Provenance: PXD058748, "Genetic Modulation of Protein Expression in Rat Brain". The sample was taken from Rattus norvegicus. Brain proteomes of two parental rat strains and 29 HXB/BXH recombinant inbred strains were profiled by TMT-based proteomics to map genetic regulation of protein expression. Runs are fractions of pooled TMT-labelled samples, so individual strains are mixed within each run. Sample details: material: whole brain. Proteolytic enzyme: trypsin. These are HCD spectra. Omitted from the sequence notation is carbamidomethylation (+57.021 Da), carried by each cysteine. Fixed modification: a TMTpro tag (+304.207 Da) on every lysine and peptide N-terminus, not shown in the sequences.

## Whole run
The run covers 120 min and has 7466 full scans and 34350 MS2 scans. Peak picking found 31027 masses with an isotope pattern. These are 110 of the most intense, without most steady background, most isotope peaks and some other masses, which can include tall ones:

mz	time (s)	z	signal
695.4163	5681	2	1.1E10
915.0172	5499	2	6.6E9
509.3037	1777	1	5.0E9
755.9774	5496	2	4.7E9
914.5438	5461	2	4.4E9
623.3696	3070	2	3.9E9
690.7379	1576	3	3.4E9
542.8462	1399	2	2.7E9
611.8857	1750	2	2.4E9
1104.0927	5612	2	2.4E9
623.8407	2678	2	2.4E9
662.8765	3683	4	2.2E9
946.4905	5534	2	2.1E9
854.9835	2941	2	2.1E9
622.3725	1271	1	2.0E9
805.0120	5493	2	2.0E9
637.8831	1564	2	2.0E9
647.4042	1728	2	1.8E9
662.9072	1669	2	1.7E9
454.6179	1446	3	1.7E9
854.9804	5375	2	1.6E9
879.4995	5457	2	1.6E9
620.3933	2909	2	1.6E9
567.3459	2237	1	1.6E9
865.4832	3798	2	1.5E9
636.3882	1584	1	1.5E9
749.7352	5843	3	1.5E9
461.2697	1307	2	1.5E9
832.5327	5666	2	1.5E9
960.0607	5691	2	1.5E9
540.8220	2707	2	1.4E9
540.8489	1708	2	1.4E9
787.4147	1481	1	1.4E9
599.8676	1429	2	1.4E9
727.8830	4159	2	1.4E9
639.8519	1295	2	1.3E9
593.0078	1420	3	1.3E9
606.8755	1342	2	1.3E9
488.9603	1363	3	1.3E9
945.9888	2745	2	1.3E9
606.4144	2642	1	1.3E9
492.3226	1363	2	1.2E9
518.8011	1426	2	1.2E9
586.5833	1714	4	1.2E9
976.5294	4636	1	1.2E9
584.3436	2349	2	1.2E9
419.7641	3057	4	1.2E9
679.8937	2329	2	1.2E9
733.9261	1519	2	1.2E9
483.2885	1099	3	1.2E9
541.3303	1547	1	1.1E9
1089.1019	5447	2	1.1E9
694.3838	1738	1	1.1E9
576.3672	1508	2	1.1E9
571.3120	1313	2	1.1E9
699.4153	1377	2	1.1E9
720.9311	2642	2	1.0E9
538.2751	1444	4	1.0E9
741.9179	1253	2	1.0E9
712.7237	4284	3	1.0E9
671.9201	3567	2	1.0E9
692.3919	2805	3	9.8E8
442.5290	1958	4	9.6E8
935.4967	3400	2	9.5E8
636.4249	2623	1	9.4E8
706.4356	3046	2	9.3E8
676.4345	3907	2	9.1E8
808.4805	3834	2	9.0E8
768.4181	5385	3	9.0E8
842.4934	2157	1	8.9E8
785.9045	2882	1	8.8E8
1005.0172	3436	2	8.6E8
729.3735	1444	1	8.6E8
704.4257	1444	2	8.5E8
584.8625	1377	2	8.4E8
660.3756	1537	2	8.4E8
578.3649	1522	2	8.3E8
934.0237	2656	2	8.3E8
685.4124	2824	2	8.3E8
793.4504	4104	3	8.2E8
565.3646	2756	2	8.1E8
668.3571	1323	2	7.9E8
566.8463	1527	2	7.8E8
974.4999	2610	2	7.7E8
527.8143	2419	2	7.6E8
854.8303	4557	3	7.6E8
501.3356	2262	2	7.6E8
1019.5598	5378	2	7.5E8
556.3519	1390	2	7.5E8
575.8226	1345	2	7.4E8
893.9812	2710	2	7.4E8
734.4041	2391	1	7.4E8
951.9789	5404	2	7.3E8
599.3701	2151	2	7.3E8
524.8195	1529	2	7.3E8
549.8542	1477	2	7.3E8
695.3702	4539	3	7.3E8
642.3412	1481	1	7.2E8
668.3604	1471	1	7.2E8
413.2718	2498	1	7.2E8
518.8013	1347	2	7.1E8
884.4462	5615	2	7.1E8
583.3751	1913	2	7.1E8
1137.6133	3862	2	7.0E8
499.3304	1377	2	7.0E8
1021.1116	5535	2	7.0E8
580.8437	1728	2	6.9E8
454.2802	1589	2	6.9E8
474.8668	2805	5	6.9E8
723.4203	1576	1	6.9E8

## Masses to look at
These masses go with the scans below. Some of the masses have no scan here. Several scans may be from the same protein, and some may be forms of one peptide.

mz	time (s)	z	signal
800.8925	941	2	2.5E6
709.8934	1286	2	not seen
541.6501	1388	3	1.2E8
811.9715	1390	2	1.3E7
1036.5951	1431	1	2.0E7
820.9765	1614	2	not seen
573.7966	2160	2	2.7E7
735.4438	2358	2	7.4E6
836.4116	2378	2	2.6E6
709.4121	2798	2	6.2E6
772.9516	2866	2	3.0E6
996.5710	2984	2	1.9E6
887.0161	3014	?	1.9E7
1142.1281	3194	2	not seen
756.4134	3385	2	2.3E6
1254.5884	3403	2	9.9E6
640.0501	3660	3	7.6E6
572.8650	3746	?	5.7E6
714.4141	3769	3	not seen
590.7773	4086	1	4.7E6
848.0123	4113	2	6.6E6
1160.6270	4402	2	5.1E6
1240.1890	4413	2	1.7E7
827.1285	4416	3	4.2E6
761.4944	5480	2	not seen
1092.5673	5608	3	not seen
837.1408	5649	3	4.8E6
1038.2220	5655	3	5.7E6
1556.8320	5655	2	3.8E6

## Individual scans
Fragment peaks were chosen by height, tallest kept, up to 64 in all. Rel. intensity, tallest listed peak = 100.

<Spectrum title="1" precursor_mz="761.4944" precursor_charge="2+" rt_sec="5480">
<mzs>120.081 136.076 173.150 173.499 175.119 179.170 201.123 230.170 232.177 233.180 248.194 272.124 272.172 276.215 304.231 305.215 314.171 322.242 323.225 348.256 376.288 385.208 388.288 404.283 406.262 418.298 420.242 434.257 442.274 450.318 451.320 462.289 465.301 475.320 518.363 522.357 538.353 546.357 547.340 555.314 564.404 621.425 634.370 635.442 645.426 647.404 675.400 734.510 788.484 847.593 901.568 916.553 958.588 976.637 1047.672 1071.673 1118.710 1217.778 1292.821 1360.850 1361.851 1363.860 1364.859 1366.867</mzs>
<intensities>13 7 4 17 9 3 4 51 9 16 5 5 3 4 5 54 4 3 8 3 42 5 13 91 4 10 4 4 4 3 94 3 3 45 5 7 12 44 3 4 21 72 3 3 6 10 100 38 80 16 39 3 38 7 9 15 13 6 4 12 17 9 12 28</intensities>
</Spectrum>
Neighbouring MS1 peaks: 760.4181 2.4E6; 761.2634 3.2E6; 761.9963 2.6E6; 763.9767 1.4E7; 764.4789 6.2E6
Leading candidate: VAAEILGIK, secure, 99%
Protein: Ras-related protein Rab-28 (Rab28, P51158)
What each peak is:
451.320	y1
564.404	y2
621.425	y3
734.510	y4
847.593	y5
976.637	y6
1047.672	y7
1118.710	y8
404.283	b1
475.320	b2
546.357	b3
675.400	b4
788.484	b5
901.568	b6
958.588	b7
1071.673	b8
376.288	a1
518.363	a3
647.404	a4
272.124	int(AAE)
314.171	int(AEI)
385.208	int(AAEI)
305.215	tag ion

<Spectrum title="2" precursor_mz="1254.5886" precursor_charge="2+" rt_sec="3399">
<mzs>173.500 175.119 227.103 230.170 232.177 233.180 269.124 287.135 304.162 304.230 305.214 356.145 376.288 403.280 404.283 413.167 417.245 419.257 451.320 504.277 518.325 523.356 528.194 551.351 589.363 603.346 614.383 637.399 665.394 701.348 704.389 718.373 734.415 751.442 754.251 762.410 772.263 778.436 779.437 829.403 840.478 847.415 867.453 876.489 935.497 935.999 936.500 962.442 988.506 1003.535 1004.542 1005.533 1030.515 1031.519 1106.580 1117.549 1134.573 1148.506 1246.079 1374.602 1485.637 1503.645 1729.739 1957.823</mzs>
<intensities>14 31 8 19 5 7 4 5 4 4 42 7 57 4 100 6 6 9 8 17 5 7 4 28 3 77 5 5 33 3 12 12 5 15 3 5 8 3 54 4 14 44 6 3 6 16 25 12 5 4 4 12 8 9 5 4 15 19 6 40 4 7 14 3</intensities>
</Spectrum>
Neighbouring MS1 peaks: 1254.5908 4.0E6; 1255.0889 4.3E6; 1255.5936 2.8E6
Leading candidate: VFNNPEEPEGEDEDVSLER, secure, 99%
Protein: ATP-binding cassette, subfamily A (ABC1), member 8a (Abca8a, D3ZCF8)
What each peak is:
175.119	y1
304.162	y2
417.245	y3
504.277	y4
603.346	y5
718.373	y6
847.415	y7
962.442	y8
1148.506	y10
1374.602	y12
1503.645	y13
1729.739	y15
1957.823	y17
404.283	b1
551.351	b2
665.394	b3
779.437	b4
876.489	b5
1005.533	b6
1134.573	b7
287.135	y2-NH3
701.348	y6-NH3
829.403	y7-H2O
1485.637	y13-H2O
762.410	b4-NH3
988.506	b6-NH3
1117.549	b7-NH3
376.288	a1
523.356	a2
637.399	a3
751.442	a4
1106.580	a7
1246.079	p-NH3^2+
227.103	int(PE)
356.145	int(PEE)
413.167	int(EPEG)
528.194	int(PEGED)
305.214	tag ion

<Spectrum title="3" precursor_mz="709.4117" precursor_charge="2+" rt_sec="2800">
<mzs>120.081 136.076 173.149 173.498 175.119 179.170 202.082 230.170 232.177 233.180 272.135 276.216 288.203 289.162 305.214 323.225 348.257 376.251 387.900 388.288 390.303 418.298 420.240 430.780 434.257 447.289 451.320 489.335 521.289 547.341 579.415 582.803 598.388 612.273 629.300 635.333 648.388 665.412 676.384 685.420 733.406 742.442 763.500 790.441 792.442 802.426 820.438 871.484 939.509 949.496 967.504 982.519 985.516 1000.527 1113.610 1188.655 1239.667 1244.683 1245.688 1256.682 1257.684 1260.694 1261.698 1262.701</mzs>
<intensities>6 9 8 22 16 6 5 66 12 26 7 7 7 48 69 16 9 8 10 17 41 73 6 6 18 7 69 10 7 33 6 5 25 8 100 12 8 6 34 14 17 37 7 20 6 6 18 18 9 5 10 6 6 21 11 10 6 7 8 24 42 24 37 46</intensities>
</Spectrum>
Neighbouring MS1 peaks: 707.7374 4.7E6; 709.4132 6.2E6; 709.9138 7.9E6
Leading candidate: LEEGSFK, secure, 99%
Protein: Transcription elongation factor A protein-like 1 (Tceal1, Q5PPP3)
What each peak is:
451.320	y1
598.388	y2
685.420	y3
742.442	y4
871.484	y5
1000.527	y6
418.298	b1
547.341	b2
676.384	b3
733.406	b4
820.438	b5
967.504	b6
982.519	y6-H2O
802.426	b5-H2O
949.496	b6-H2O
390.303	a1
648.388	a3
792.442	a5
939.509	a6
120.081	imm(F)
305.214	tag ion

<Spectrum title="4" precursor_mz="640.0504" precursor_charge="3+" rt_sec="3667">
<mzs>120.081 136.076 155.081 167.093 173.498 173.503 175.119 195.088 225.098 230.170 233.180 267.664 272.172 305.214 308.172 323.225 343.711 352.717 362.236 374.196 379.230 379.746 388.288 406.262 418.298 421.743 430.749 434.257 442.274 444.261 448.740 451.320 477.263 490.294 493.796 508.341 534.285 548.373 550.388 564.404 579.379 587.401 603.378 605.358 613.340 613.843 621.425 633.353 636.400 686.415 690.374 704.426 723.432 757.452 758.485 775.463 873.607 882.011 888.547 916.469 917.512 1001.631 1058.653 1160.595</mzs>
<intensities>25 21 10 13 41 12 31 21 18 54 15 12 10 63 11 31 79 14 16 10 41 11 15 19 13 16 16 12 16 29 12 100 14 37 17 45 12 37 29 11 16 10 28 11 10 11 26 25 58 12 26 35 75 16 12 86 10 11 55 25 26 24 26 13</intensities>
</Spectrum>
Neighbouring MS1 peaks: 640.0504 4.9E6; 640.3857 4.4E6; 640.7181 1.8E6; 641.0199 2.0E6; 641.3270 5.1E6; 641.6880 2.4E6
Leading candidate: GQITAILGHSGAGK, favoured, 80% / GQITALLGHSGAGK, outside chance, 20%
I/L variants: identical fragment masses.
Protein: ATP-binding cassette, subfamily A (ABC1), member 8a (Abca8a, D3ZCF8)
What each peak is for the leading candidate:
451.320	y1
508.341	y2
579.379	y3
636.400	y4
723.432	y5
430.749	y6^2+
917.512	y7
362.236	b1
490.294	b2
603.378	b3
704.426	b4
775.463	b5
888.547	b6
1001.631	b7
1058.653	b8
421.743	y6-H2O^2+
686.415	b4-H2O
757.452	b5-H2O
167.093	int(GH-CO)
195.088	int(GH)
225.098	int(HS)
308.172	int(LGH)
305.214	tag ion

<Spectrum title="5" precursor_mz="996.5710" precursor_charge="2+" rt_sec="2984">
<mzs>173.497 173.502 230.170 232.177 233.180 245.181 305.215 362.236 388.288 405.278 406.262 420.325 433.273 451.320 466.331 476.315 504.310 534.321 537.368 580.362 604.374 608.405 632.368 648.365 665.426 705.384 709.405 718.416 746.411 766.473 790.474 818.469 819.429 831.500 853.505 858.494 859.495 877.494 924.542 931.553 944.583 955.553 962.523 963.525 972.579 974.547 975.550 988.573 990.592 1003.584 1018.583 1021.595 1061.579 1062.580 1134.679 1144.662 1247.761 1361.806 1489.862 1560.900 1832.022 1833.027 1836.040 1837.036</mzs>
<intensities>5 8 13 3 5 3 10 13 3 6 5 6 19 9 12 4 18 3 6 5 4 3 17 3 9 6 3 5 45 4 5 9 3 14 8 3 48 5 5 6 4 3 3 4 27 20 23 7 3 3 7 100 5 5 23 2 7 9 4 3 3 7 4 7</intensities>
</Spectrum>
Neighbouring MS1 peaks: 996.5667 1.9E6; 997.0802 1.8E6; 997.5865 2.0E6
Leading candidate: TQNGLLSPPAEEK, secure, 99%
Protein: Adenylate cyclase type 9 (Adcy9, M0R5U4)
What each peak is:
451.320	y1
580.362	y2
709.405	y3
877.494	y5
974.547	y6
1061.579	y7
406.262	b1
534.321	b2
648.365	b3
705.384	b4
818.469	b5
931.553	b6
1018.583	b7
790.474	a5
990.592	a7
305.215	tag ion
975.550	y6 isotope
1062.580	y7 isotope

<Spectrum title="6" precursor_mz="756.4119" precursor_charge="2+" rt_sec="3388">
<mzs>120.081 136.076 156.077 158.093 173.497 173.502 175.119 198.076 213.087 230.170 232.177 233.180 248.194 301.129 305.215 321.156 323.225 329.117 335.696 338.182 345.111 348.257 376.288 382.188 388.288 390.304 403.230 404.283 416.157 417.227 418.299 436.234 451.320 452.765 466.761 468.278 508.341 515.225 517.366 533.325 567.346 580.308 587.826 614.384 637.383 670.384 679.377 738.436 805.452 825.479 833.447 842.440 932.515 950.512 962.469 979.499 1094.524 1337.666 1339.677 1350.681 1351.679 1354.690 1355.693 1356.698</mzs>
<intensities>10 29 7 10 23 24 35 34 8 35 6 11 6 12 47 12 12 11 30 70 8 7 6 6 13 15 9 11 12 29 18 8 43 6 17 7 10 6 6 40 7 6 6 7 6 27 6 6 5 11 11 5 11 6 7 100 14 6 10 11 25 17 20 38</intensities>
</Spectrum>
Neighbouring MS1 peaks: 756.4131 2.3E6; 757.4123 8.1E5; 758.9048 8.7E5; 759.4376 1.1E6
Leading candidate: IDHYVLEYR, secure, 99%
Protein: Fibronectin type III and SPRY domain-containing protein 1 (Fsd1, A0A9K3Y875)
What each peak is:
175.119	y1
338.182	y2
580.308	y4
679.377	y5
842.440	y6
979.499	y7
1094.524	y8
418.299	b1
533.325	b2
670.384	b3
833.447	b4
417.227	b4^2+
932.515	b5
466.761	b5^2+
587.826	b7^2+
158.093	y1-NH3
321.156	y2-NH3
962.469	y7-NH3
390.304	a1
805.452	a4
301.129	int(HY)
416.157	int(DHY)
515.225	int(DHYV)
136.076	imm(Y)
305.215	tag ion

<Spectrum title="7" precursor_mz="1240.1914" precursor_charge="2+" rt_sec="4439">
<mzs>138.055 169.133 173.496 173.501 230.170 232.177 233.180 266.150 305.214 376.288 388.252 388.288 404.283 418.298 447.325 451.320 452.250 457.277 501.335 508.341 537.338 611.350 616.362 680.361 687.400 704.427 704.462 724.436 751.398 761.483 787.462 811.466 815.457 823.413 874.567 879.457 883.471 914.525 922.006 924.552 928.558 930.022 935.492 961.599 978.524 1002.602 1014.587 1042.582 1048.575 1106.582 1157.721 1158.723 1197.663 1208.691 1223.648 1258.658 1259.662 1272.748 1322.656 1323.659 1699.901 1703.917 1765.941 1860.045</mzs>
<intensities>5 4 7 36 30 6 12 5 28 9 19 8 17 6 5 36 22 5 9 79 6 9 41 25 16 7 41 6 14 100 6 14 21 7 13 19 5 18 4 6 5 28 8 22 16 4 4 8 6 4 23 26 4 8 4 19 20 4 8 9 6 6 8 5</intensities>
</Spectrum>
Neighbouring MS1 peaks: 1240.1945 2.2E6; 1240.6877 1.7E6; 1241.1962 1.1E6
Leading candidate: M[Oxidation]LDAQVQTDPVSIGPVGK, secure, 99%
Protein: Isoform 3 of Breast carcinoma-amplified sequence 1 homolog (Bcas1, Q3ZB98-3) (or a close relative)
What each peak is:
451.320	y1
508.341	y2
704.462	y4
761.483	y5
874.567	y6
961.599	y7
1157.721	y9
1272.748	y10
687.400	y11^2+
452.250	b1
680.361	b3
751.398	b4
879.457	b5
978.524	b6
1106.582	b7
1322.656	b9
501.335	b2-CH4SO
616.362	b3-CH4SO
815.457	b5-CH4SO
914.525	b6-CH4SO
1042.582	b7-CH4SO
1258.658	b9-CH4SO
537.338	a2
305.214	tag ion
1158.723	y9 isotope
1259.662	b9-CH4SO isotope
1323.659	b9 isotope

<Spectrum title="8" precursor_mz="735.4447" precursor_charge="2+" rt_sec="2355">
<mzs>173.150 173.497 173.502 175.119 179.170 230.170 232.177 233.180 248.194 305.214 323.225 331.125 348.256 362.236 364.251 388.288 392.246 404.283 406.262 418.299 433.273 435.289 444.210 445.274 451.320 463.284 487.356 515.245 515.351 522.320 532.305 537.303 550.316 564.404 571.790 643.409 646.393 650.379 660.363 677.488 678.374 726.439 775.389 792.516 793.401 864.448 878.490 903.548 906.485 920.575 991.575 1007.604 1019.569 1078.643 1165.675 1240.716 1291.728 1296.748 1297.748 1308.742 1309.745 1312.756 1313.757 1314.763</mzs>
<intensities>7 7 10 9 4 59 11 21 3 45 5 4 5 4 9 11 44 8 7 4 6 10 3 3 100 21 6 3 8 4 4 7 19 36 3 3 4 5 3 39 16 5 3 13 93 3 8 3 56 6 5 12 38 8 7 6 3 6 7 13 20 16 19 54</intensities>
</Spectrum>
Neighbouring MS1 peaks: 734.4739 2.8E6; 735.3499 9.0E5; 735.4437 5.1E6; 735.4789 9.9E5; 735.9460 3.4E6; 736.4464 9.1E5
Leading candidate: SASQDLIK, secure, 99%
Protein: LIM and calponin homology domains 1 (Limch1, A0A8I5XVC5)
What each peak is:
451.320	y1
564.404	y2
677.488	y3
792.516	y4
920.575	y5
1007.604	y6
1078.643	y7
392.246	b1
463.284	b2
550.316	b3
678.374	b4
793.401	b5
906.485	b6
1019.569	b7
903.548	y5-NH3
445.274	b2-H2O
532.305	b3-H2O
660.363	b4-H2O
775.389	b5-H2O
364.251	a1
435.289	a2
522.320	a3
650.379	a4
878.490	a6
991.575	a7
726.439	p-H2O^2+
331.125	int(SQD)
444.210	int(SQDL)
305.214	tag ion

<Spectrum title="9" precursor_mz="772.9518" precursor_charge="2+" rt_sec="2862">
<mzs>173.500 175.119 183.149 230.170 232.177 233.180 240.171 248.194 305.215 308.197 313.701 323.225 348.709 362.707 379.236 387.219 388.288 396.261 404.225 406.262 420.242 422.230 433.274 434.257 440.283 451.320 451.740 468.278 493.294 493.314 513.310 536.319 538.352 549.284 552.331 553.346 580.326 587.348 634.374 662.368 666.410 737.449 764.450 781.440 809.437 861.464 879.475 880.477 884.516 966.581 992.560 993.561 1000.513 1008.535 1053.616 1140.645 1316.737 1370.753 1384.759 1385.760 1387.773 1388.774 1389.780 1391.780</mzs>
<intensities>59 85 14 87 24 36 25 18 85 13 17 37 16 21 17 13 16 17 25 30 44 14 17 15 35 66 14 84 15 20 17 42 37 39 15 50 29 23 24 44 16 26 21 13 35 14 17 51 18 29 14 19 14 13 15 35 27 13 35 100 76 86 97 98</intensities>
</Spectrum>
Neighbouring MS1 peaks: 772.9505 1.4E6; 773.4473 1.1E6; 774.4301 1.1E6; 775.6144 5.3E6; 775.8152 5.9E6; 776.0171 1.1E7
Leading candidate: TSSPTTLPPLAR, secure, 99%
Protein: Eukaryotic translation initiation factor 4 gamma, 3 (Eif4g3, A0A8I6A378)
What each peak is:
175.119	y1
553.346	y5
406.262	b1
493.294	b2
580.326	b3
879.475	b6
992.560	b7
536.319	y5-NH3
861.464	b6-H2O
552.331	a3
305.215	tag ion
Probable co-eluting peptide: DEIFAQSK, 2+, precursor 773.44. Ions: y1 451.320, y2 538.352, b2 549.284, b3 662.368, y3 666.410, y4 737.449, b4 809.437, b5 880.477, y5 884.516, b6 1008.535

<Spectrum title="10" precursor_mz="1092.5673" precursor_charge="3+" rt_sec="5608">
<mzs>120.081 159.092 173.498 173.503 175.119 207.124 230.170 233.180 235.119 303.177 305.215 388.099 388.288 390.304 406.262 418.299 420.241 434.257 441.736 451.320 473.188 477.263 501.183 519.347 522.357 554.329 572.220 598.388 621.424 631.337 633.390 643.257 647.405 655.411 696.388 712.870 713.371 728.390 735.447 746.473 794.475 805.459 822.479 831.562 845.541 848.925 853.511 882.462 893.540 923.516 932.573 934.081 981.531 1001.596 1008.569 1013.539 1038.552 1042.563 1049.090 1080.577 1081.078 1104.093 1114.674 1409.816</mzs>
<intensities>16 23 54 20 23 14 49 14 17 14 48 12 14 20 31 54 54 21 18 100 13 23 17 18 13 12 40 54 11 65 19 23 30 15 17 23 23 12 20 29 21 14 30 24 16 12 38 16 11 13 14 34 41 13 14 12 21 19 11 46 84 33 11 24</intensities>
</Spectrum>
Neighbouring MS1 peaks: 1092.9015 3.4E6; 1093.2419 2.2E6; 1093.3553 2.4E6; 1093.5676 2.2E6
Leading candidate: DGPGPPGVTENVGQSLWEISESHFK, probable, 90%
Protein: Pannexin-1 (Panx1, P60570)
What each peak is:
451.320	y1
598.388	y2
735.447	y3
822.479	y4
1038.552	y6
420.241	b1
477.263	b2
631.337	b4
728.390	b5
882.462	b7
981.531	b8
805.459	y4-NH3
120.081	imm(F)
159.092	imm(W)
305.215	tag ion

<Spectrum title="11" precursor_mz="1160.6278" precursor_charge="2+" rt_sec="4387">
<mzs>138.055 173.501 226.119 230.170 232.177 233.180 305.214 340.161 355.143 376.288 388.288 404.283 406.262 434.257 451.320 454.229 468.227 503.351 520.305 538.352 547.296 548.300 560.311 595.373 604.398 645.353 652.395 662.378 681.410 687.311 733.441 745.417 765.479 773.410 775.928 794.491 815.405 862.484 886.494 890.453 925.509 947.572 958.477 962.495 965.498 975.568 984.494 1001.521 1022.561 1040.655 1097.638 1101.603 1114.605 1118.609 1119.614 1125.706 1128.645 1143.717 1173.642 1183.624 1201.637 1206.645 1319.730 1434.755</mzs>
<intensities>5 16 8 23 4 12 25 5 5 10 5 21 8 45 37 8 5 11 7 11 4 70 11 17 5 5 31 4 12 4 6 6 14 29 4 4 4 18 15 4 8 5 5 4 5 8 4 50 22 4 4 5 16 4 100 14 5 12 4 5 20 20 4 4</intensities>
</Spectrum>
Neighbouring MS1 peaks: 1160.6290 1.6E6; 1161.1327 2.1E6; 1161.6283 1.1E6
Leading candidate: ENPQLDISPPCLGGSK, secure, 99%
Protein: BolA-like protein 1 (Bola1, A0A8I6AAH7)
What each peak is:
451.320	y1
538.352	y2
595.373	y3
652.395	y4
765.479	y5
925.509	y6
1022.561	y7
1119.614	y8
560.311	y8^2+
1206.645	y9
1319.730	y10
1434.755	y11
434.257	b1
548.300	b2
645.353	b3
773.410	b4
886.494	b5
1001.521	b6
1114.605	b7
1201.637	b8
1101.603	y8-H2O
984.494	b6-NH3
1183.624	b8-H2O
406.262	a1
520.305	a2
745.417	a4
1173.642	a8
226.119	int(PQ)
340.161	int(NPQ)
355.143	int(PPC)
454.229	int(PQLD)
468.227	int(PPCL)
305.214	tag ion

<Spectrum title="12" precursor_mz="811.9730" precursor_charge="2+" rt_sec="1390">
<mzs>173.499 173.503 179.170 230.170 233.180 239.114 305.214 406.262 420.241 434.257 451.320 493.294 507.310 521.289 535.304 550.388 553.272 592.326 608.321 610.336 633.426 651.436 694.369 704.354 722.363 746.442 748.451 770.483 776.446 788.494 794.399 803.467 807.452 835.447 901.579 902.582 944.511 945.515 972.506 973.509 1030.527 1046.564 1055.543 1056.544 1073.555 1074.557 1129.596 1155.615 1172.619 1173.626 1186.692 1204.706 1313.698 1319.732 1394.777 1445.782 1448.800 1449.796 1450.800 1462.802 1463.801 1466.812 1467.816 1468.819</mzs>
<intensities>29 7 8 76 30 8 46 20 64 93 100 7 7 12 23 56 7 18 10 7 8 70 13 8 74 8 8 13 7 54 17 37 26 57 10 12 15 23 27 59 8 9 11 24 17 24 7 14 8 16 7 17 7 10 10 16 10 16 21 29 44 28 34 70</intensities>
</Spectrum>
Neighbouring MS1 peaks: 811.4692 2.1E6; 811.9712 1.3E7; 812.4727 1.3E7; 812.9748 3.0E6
Leading candidate: DTSNLHTVK, secure, 99%
Protein: Neurexin-1 (Nrxn1, Q63372)
What each peak is:
451.320	y1
550.388	y2
651.436	y3
788.494	y4
901.579	y5
420.241	b1
521.289	b2
608.321	b3
722.363	b4
835.447	b5
972.506	b6
1073.555	b7
1172.619	b8
633.426	y3-H2O
770.483	y4-H2O
704.354	b4-H2O
1055.543	b7-H2O
493.294	a2
694.369	a4
807.452	a5
944.511	a6
239.114	int(HT)
305.214	tag ion

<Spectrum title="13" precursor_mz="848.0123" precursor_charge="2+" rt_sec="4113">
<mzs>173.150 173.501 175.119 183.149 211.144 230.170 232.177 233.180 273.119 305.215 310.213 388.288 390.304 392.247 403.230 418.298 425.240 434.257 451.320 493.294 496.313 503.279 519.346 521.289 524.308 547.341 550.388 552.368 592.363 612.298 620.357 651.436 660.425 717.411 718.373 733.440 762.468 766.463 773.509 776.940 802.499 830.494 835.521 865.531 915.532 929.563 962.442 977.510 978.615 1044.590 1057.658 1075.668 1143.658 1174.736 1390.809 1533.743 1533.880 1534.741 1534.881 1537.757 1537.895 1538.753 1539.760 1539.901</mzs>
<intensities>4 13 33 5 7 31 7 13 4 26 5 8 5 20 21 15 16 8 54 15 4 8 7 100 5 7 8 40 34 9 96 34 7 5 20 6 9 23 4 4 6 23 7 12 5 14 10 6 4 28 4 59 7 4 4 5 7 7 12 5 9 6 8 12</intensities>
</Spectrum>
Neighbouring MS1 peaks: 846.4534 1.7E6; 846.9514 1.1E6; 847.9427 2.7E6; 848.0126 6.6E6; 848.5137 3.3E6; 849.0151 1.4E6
Leading candidate: SEVPLVDVTK, secure, 99%
Protein: Unconventional myosin-Ib (Myo1b, Q05096)
What each peak is:
451.320	y1
552.368	y2
651.436	y3
766.463	y4
865.531	y5
978.615	y6
1075.668	y7
1174.736	y8
392.247	b1
521.289	b2
620.357	b3
717.411	b4
830.494	b5
929.563	b6
1044.590	b7
1143.658	b8
1057.658	y7-H2O
503.279	b2-H2O
493.294	a2
592.363	a3
802.499	a5
183.149	int(PL-CO)
211.144	int(PL)
310.213	int(VPL)
425.240	int(PLVD)
524.308	int(PLVDV)
305.215	tag ion
Probable co-eluting peptide: LTVDEDLSDIDR, 2+, precursor 847.94. Ions: y1 175.119, y3 403.230, b2 519.346, y6 718.373, b4 733.440, y8 962.442, b6 977.510

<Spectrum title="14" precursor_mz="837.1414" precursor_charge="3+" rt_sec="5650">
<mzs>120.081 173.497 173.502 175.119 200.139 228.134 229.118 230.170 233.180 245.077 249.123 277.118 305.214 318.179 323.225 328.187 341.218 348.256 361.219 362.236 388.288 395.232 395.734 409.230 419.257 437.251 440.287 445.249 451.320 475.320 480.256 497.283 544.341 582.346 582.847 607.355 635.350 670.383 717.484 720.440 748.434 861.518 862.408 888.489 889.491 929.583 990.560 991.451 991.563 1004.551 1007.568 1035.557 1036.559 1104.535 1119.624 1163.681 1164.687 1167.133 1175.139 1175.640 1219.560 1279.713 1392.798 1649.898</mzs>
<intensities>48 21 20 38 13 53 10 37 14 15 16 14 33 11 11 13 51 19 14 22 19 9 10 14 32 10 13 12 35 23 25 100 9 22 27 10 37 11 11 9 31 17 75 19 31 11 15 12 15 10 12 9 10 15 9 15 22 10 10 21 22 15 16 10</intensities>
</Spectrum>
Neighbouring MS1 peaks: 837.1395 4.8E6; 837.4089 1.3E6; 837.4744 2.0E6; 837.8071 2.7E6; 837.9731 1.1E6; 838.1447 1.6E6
Leading candidate: GLCLLEQIDSFKPPQR, secure, 99%
Protein: HBS1-like protein (Hbs1l, Q6AXM7)
What each peak is:
175.119	y1
497.283	y4
929.583	y5
1163.681	y7
582.346	y7^2+
362.236	b1
475.320	b2
635.350	b3
748.434	b4
861.518	b5
990.560	b6
480.256	y4-NH3
607.355	a3
720.440	a4
120.081	imm(F)
305.214	tag ion
582.847	y7^2+ isotope
991.563	b6 isotope

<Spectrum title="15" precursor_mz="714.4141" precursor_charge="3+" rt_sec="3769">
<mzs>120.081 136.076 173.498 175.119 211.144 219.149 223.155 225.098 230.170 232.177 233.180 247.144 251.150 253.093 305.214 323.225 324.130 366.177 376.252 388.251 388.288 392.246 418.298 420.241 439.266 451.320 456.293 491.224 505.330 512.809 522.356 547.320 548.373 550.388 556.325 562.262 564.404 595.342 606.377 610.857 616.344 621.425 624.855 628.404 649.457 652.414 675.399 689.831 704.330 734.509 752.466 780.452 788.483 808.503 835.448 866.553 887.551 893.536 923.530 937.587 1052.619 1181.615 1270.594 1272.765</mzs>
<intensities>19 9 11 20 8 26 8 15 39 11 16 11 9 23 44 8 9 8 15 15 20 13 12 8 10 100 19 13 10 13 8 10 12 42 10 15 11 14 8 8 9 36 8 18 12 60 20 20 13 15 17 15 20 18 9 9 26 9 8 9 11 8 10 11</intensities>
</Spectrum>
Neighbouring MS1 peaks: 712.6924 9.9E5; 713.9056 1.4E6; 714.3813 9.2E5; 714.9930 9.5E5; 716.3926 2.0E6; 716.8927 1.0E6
Leading candidate: ALADLVHSHIQSNK, secure, 99%
Protein: Ferrochelatase (Fech, A0A8I6GEM4)
What each peak is:
451.320	y1
780.452	y4
893.536	y5
376.252	b1
675.399	b4
788.483	b5
887.551	b6
512.809	b7^2+
556.325	b8^2+
624.855	b9^2+
547.320	b8-H2O^2+
305.214	tag ion

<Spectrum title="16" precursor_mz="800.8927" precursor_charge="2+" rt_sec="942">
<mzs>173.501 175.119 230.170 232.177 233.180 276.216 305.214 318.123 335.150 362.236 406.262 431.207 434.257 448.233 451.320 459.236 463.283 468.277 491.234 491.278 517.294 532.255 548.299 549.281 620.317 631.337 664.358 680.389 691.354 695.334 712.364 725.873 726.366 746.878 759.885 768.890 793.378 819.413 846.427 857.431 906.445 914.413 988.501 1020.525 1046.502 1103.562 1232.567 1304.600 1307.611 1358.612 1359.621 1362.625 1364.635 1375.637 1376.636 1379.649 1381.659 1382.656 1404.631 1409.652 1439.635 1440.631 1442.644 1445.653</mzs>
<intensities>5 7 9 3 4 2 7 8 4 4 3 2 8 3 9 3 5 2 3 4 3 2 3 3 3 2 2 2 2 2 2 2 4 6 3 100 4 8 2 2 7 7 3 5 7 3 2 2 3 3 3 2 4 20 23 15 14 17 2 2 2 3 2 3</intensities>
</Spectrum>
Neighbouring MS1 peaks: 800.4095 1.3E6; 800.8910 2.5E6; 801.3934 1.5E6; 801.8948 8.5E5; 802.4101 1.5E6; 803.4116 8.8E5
Leading candidate: GEGM[Oxidation]SQAATICR, secure, 99%
Protein: Fumarylacetoacetase (Fah, P25093)
What each peak is:
175.119	y1
335.150	y2
448.233	y3
549.281	y4
620.317	y5
691.354	y6
819.413	y7
906.445	y8
362.236	b1
491.278	b2
548.299	b3
695.334	b4
318.123	y2-NH3
431.207	y3-NH3
532.255	y4-NH3
1046.502	y10-CH4SO
631.337	b4-CH4SO
846.427	b6-CH4SO
988.501	b8-CH4SO
463.283	a2
768.890	p-CH4SO^2+
305.214	tag ion

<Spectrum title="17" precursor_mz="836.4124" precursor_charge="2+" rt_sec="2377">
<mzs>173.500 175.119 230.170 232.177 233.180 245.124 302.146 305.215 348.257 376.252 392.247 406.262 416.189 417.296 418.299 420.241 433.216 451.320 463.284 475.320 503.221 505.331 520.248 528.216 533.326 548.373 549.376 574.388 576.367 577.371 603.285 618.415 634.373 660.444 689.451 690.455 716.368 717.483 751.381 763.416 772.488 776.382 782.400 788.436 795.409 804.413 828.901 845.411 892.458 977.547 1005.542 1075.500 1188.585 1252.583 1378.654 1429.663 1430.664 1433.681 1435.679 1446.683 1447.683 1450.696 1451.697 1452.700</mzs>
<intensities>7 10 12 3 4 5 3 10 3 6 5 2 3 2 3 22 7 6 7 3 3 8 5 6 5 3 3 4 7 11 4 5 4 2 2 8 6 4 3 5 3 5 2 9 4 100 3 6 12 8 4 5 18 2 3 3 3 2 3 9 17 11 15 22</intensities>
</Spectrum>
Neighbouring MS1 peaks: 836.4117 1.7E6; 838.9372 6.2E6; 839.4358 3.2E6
Leading candidate: DITEEIM[Oxidation]SGGGSR, secure, 99%
Protein: Eukaryotic translation initiation factor 4 gamma, 3 (Eif4g3, A0A8I6A378)
What each peak is:
175.119	y1
433.216	y5
520.248	y6
1252.583	y12
420.241	b1
533.326	b2
634.373	b3
763.416	b4
892.458	b5
1005.542	b6
245.124	y2-NH3
302.146	y3-NH3
416.189	y5-NH3
503.221	y6-NH3
603.285	y7-CH4SO
716.368	y8-CH4SO
845.411	y9-CH4SO
1075.500	y11-CH4SO
1188.585	y12-CH4SO
392.247	a1
505.331	a2
977.547	a6
804.413	p-CH4SO^2+
305.215	tag ion

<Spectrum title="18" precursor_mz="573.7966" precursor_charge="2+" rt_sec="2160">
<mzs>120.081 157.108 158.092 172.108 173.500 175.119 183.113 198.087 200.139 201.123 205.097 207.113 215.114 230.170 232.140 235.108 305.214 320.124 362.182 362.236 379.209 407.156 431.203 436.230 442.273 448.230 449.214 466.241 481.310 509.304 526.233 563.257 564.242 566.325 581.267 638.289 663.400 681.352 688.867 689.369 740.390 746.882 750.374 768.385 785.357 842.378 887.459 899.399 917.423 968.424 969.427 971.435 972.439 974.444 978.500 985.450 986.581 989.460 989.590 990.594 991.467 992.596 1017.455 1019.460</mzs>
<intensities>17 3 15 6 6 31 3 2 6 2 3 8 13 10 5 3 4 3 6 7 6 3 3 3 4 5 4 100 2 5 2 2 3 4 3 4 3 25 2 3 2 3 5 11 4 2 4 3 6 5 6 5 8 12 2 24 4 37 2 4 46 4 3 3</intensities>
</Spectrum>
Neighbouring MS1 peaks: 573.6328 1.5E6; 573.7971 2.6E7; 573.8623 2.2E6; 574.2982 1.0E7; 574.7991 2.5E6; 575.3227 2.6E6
Leading candidate: GFGDSFGR, secure, 99%
Protein: Myelin expression factor 2 (Myef2, A0A0G2K402)
What each peak is:
175.119	y1
232.140	y2
379.209	y3
466.241	y4
581.267	y5
638.289	y6
785.357	y7
362.236	b1
509.304	b2
566.325	b3
681.352	b4
768.385	b5
157.108	y1-H2O
158.092	y1-NH3
215.114	y2-NH3
362.182	y3-NH3
448.230	y4-H2O
449.214	y4-NH3
563.257	y5-H2O
564.242	y5-NH3
750.374	b5-H2O
481.310	a2
740.390	a5
205.097	int(FG)
207.113	int(SF-CO)
235.108	int(SF)
320.124	int(FGD)
407.156	int(FGDS)
120.081	imm(F)
305.214	tag ion

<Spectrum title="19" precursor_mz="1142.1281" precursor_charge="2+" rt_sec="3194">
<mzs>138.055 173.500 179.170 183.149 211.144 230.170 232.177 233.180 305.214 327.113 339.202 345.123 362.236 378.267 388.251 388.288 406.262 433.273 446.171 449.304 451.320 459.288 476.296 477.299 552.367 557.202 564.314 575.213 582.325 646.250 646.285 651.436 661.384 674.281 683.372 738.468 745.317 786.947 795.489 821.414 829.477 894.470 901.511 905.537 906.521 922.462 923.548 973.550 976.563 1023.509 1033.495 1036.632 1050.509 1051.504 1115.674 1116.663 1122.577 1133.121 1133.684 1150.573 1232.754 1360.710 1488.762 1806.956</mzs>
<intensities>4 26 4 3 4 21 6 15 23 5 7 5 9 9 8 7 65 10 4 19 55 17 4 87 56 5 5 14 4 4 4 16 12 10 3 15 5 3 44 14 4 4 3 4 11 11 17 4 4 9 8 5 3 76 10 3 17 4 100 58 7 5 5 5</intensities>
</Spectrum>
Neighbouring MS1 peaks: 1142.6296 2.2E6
Leading candidate: TAPSCTEVPLQGSVTK, secure, 99%
Protein: RING-type E3 ubiquitin transferase (Mkrn1, A0A0G2QC40)
What each peak is:
451.320	y1
552.367	y2
651.436	y3
738.468	y4
795.489	y5
923.548	y6
1036.632	y7
1133.684	y8
1232.754	y9
1806.956	y14
406.262	b1
477.299	b2
661.384	b4
821.414	b5
922.462	b6
1051.504	b7
1150.573	b8
1360.710	b10
1488.762	b11
905.537	y6-H2O
906.521	y6-NH3
1115.674	y8-H2O
1116.663	y8-NH3
459.288	b2-H2O
1033.495	b7-H2O
378.267	a1
449.304	a2
894.470	a6
1023.509	a7
1122.577	a8
1133.121	p-H2O^2+
183.149	int(PL-CO)
211.144	int(PL)
327.113	int(PSC-H2O)
339.202	int(PLQ)
345.123	int(PSC)
446.171	int(PSCT)
575.213	int(PSCTE)
582.325	int(PLQGSV)
674.281	int(PSCTEV)
305.214	tag ion

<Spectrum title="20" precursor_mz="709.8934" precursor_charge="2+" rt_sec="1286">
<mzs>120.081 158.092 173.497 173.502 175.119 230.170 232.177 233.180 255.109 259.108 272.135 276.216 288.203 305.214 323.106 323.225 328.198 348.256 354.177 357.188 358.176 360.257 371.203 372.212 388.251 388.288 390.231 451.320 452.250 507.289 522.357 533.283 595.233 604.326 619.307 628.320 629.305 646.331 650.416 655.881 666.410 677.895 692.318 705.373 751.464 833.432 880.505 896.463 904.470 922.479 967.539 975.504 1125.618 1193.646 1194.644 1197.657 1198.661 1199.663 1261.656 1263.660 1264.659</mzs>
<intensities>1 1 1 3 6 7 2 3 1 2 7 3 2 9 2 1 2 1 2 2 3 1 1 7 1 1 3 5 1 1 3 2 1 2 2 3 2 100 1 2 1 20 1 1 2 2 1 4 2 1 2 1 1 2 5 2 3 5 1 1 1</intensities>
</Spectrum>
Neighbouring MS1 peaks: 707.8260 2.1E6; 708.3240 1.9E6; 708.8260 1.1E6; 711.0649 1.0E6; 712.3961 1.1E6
Leading candidate: M[Oxidation]SETQAK, probable, 90%
Protein: Isoform 3 of Breast carcinoma-amplified sequence 1 homolog (Bcas1, Q3ZB98-3) (or a close relative)
What each peak is:
451.320	y1
522.357	y2
650.416	y3
751.464	y4
880.505	y5
967.539	y6
452.250	b1
604.326	b3-CH4SO
705.373	b4-CH4SO
833.432	b5-CH4SO
904.470	b6-CH4SO
677.895	p-CH4SO^2+
305.214	tag ion

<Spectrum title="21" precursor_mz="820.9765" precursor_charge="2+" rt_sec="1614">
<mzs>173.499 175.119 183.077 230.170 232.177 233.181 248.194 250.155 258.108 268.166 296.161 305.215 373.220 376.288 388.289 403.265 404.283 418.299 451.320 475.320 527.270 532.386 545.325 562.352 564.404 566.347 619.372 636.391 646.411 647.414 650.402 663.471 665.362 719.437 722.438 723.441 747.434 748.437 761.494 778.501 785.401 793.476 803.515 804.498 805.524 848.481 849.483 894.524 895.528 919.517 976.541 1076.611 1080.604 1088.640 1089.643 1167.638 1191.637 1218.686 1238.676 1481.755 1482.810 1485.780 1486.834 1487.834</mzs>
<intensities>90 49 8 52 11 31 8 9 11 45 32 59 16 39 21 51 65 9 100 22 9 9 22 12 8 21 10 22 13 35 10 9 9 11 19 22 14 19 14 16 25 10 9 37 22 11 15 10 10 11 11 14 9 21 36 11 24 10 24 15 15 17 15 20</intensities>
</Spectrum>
Leading candidate: VASGQTAGVDK, secure, 99%
Protein: Echinoderm microtubule-associated protein-like 3 (Eml3, D4A4R1)
What each peak is:
451.320	y1
566.347	y2
722.438	y4
793.476	y5
894.524	y6
404.283	b1
475.320	b2
562.352	b3
619.372	b4
747.434	b5
848.481	b6
919.517	b7
976.541	b8
376.288	a1
719.437	a5
305.215	tag ion
895.528	y6 isotope

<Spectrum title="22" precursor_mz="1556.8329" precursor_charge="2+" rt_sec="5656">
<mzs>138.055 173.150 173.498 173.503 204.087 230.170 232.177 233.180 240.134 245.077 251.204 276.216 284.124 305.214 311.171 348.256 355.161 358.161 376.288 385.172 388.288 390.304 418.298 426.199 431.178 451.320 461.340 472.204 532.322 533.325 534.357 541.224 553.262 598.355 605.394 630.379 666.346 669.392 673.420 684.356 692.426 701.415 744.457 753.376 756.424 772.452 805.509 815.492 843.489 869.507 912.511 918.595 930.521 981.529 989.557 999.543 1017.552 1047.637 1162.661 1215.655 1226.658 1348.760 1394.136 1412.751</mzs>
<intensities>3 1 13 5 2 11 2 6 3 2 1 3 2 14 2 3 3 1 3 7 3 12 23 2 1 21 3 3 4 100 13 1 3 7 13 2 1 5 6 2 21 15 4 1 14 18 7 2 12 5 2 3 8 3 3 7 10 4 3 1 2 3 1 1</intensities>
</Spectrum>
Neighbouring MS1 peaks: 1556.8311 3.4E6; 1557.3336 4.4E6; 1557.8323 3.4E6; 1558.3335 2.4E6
Leading candidate: LDPAAASSPTGESVISVDELISAM[Oxidation]K, secure, 99%
Protein: Mitochondrial proton/calcium exchanger protein (Letm1, Q5XIN6)
What each peak is:
451.320	y1
598.355	y2
669.392	y3
756.424	y4
869.507	y5
1226.658	y8
1412.751	y10
418.298	b1
533.325	b2
630.379	b3
701.415	b4
772.452	b5
843.489	b6
930.521	b7
1017.552	b8
1215.655	b10
534.357	y2-CH4SO
605.394	y3-CH4SO
692.426	y4-CH4SO
805.509	y5-CH4SO
918.595	y6-CH4SO
1047.637	y7-CH4SO
1162.661	y8-CH4SO
1348.760	y10-CH4SO
912.511	b7-H2O
999.543	b8-H2O
390.304	a1
673.420	a4
744.457	a5
815.492	a6
989.557	a8
240.134	int(PAA)
245.077	int(DE)
284.124	int(DPA)
311.171	int(PAAA)
355.161	int(DPAA)
358.161	int(DEL)
385.172	int(PTGE)
431.178	int(SVDE)
472.204	int(PTGES)
305.214	tag ion

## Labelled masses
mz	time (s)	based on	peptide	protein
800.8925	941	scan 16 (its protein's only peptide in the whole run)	GEGM[Oxidation]SQAATICR	Fah (rests on one peptide)
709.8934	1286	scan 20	M[Oxidation]SETQAK	Bcas1 (or a close relative)
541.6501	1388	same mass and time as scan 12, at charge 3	DTSNLHTVK	Nrxn1
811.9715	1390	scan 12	DTSNLHTVK	Nrxn1
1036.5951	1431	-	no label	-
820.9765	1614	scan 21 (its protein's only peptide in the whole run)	VASGQTAGVDK	Eml3 (rests on one peptide)
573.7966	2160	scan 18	GFGDSFGR	Myef2
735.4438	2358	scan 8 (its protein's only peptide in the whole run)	SASQDLIK	Limch1 (rests on one peptide)
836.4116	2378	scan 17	DITEEIM[Oxidation]SGGGSR	Eif4g3
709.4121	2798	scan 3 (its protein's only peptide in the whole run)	LEEGSFK	Tceal1 (rests on one peptide)
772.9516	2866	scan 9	TSSPTTLPPLAR	Eif4g3
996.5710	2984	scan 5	TQNGLLSPPAEEK	Adcy9
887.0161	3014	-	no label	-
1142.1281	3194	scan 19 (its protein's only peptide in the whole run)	TAPSCTEVPLQGSVTK	Mkrn1 (rests on one peptide)
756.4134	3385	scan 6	IDHYVLEYR	Fsd1
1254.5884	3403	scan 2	VFNNPEEPEGEDEDVSLER	Abca8a
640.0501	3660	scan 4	GQITAILGHSGAGK (I or L uncertain)	Abca8a
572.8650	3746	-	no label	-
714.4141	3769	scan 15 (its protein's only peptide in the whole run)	ALADLVHSHIQSNK	Fech (rests on one peptide)
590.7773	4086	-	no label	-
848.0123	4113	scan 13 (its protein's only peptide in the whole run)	SEVPLVDVTK	Myo1b (rests on one peptide)
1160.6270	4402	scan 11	ENPQLDISPPCLGGSK	Bola1
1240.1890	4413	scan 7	M[Oxidation]LDAQVQTDPVSIGPVGK	Bcas1 (or a close relative)
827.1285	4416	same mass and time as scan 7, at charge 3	M[Oxidation]LDAQVQTDPVSIGPVGK	Bcas1 (or a close relative)
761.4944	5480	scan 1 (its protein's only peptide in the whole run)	VAAEILGIK	Rab28 (rests on one peptide)
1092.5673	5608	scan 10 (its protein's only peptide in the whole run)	DGPGPPGVTENVGQSLWEISESHFK	Panx1 (rests on one peptide)
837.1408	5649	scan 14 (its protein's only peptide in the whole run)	GLCLLEQIDSFKPPQR	Hbs1l (rests on one peptide)
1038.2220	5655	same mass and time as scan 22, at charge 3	LDPAAASSPTGESVISVDELISAM[Oxidation]K	Letm1
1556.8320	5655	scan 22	LDPAAASSPTGESVISVDELISAM[Oxidation]K	Letm1

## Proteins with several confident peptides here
- Scans 2 and 4: 2 peptides of ATP-binding cassette, subfamily A (ABC1), member 8a (Abca8a, D3ZCF8). These scans cover residues 515-528 and 1247-1265 of its 1624 residues.
- Scans 7 and 20: 2 peptides of Isoform 3 of Breast carcinoma-amplified sequence 1 homolog (Bcas1, Q3ZB98-3). These scans cover residues 326-332 and 537-554 of its 556 residues. Each could also come from a close relative.
- Scans 9 and 17: 2 peptides of Eukaryotic translation initiation factor 4 gamma, 3 (Eif4g3, A0A8I6A378). These scans cover residues 344-356 and 456-467 of its 1769 residues.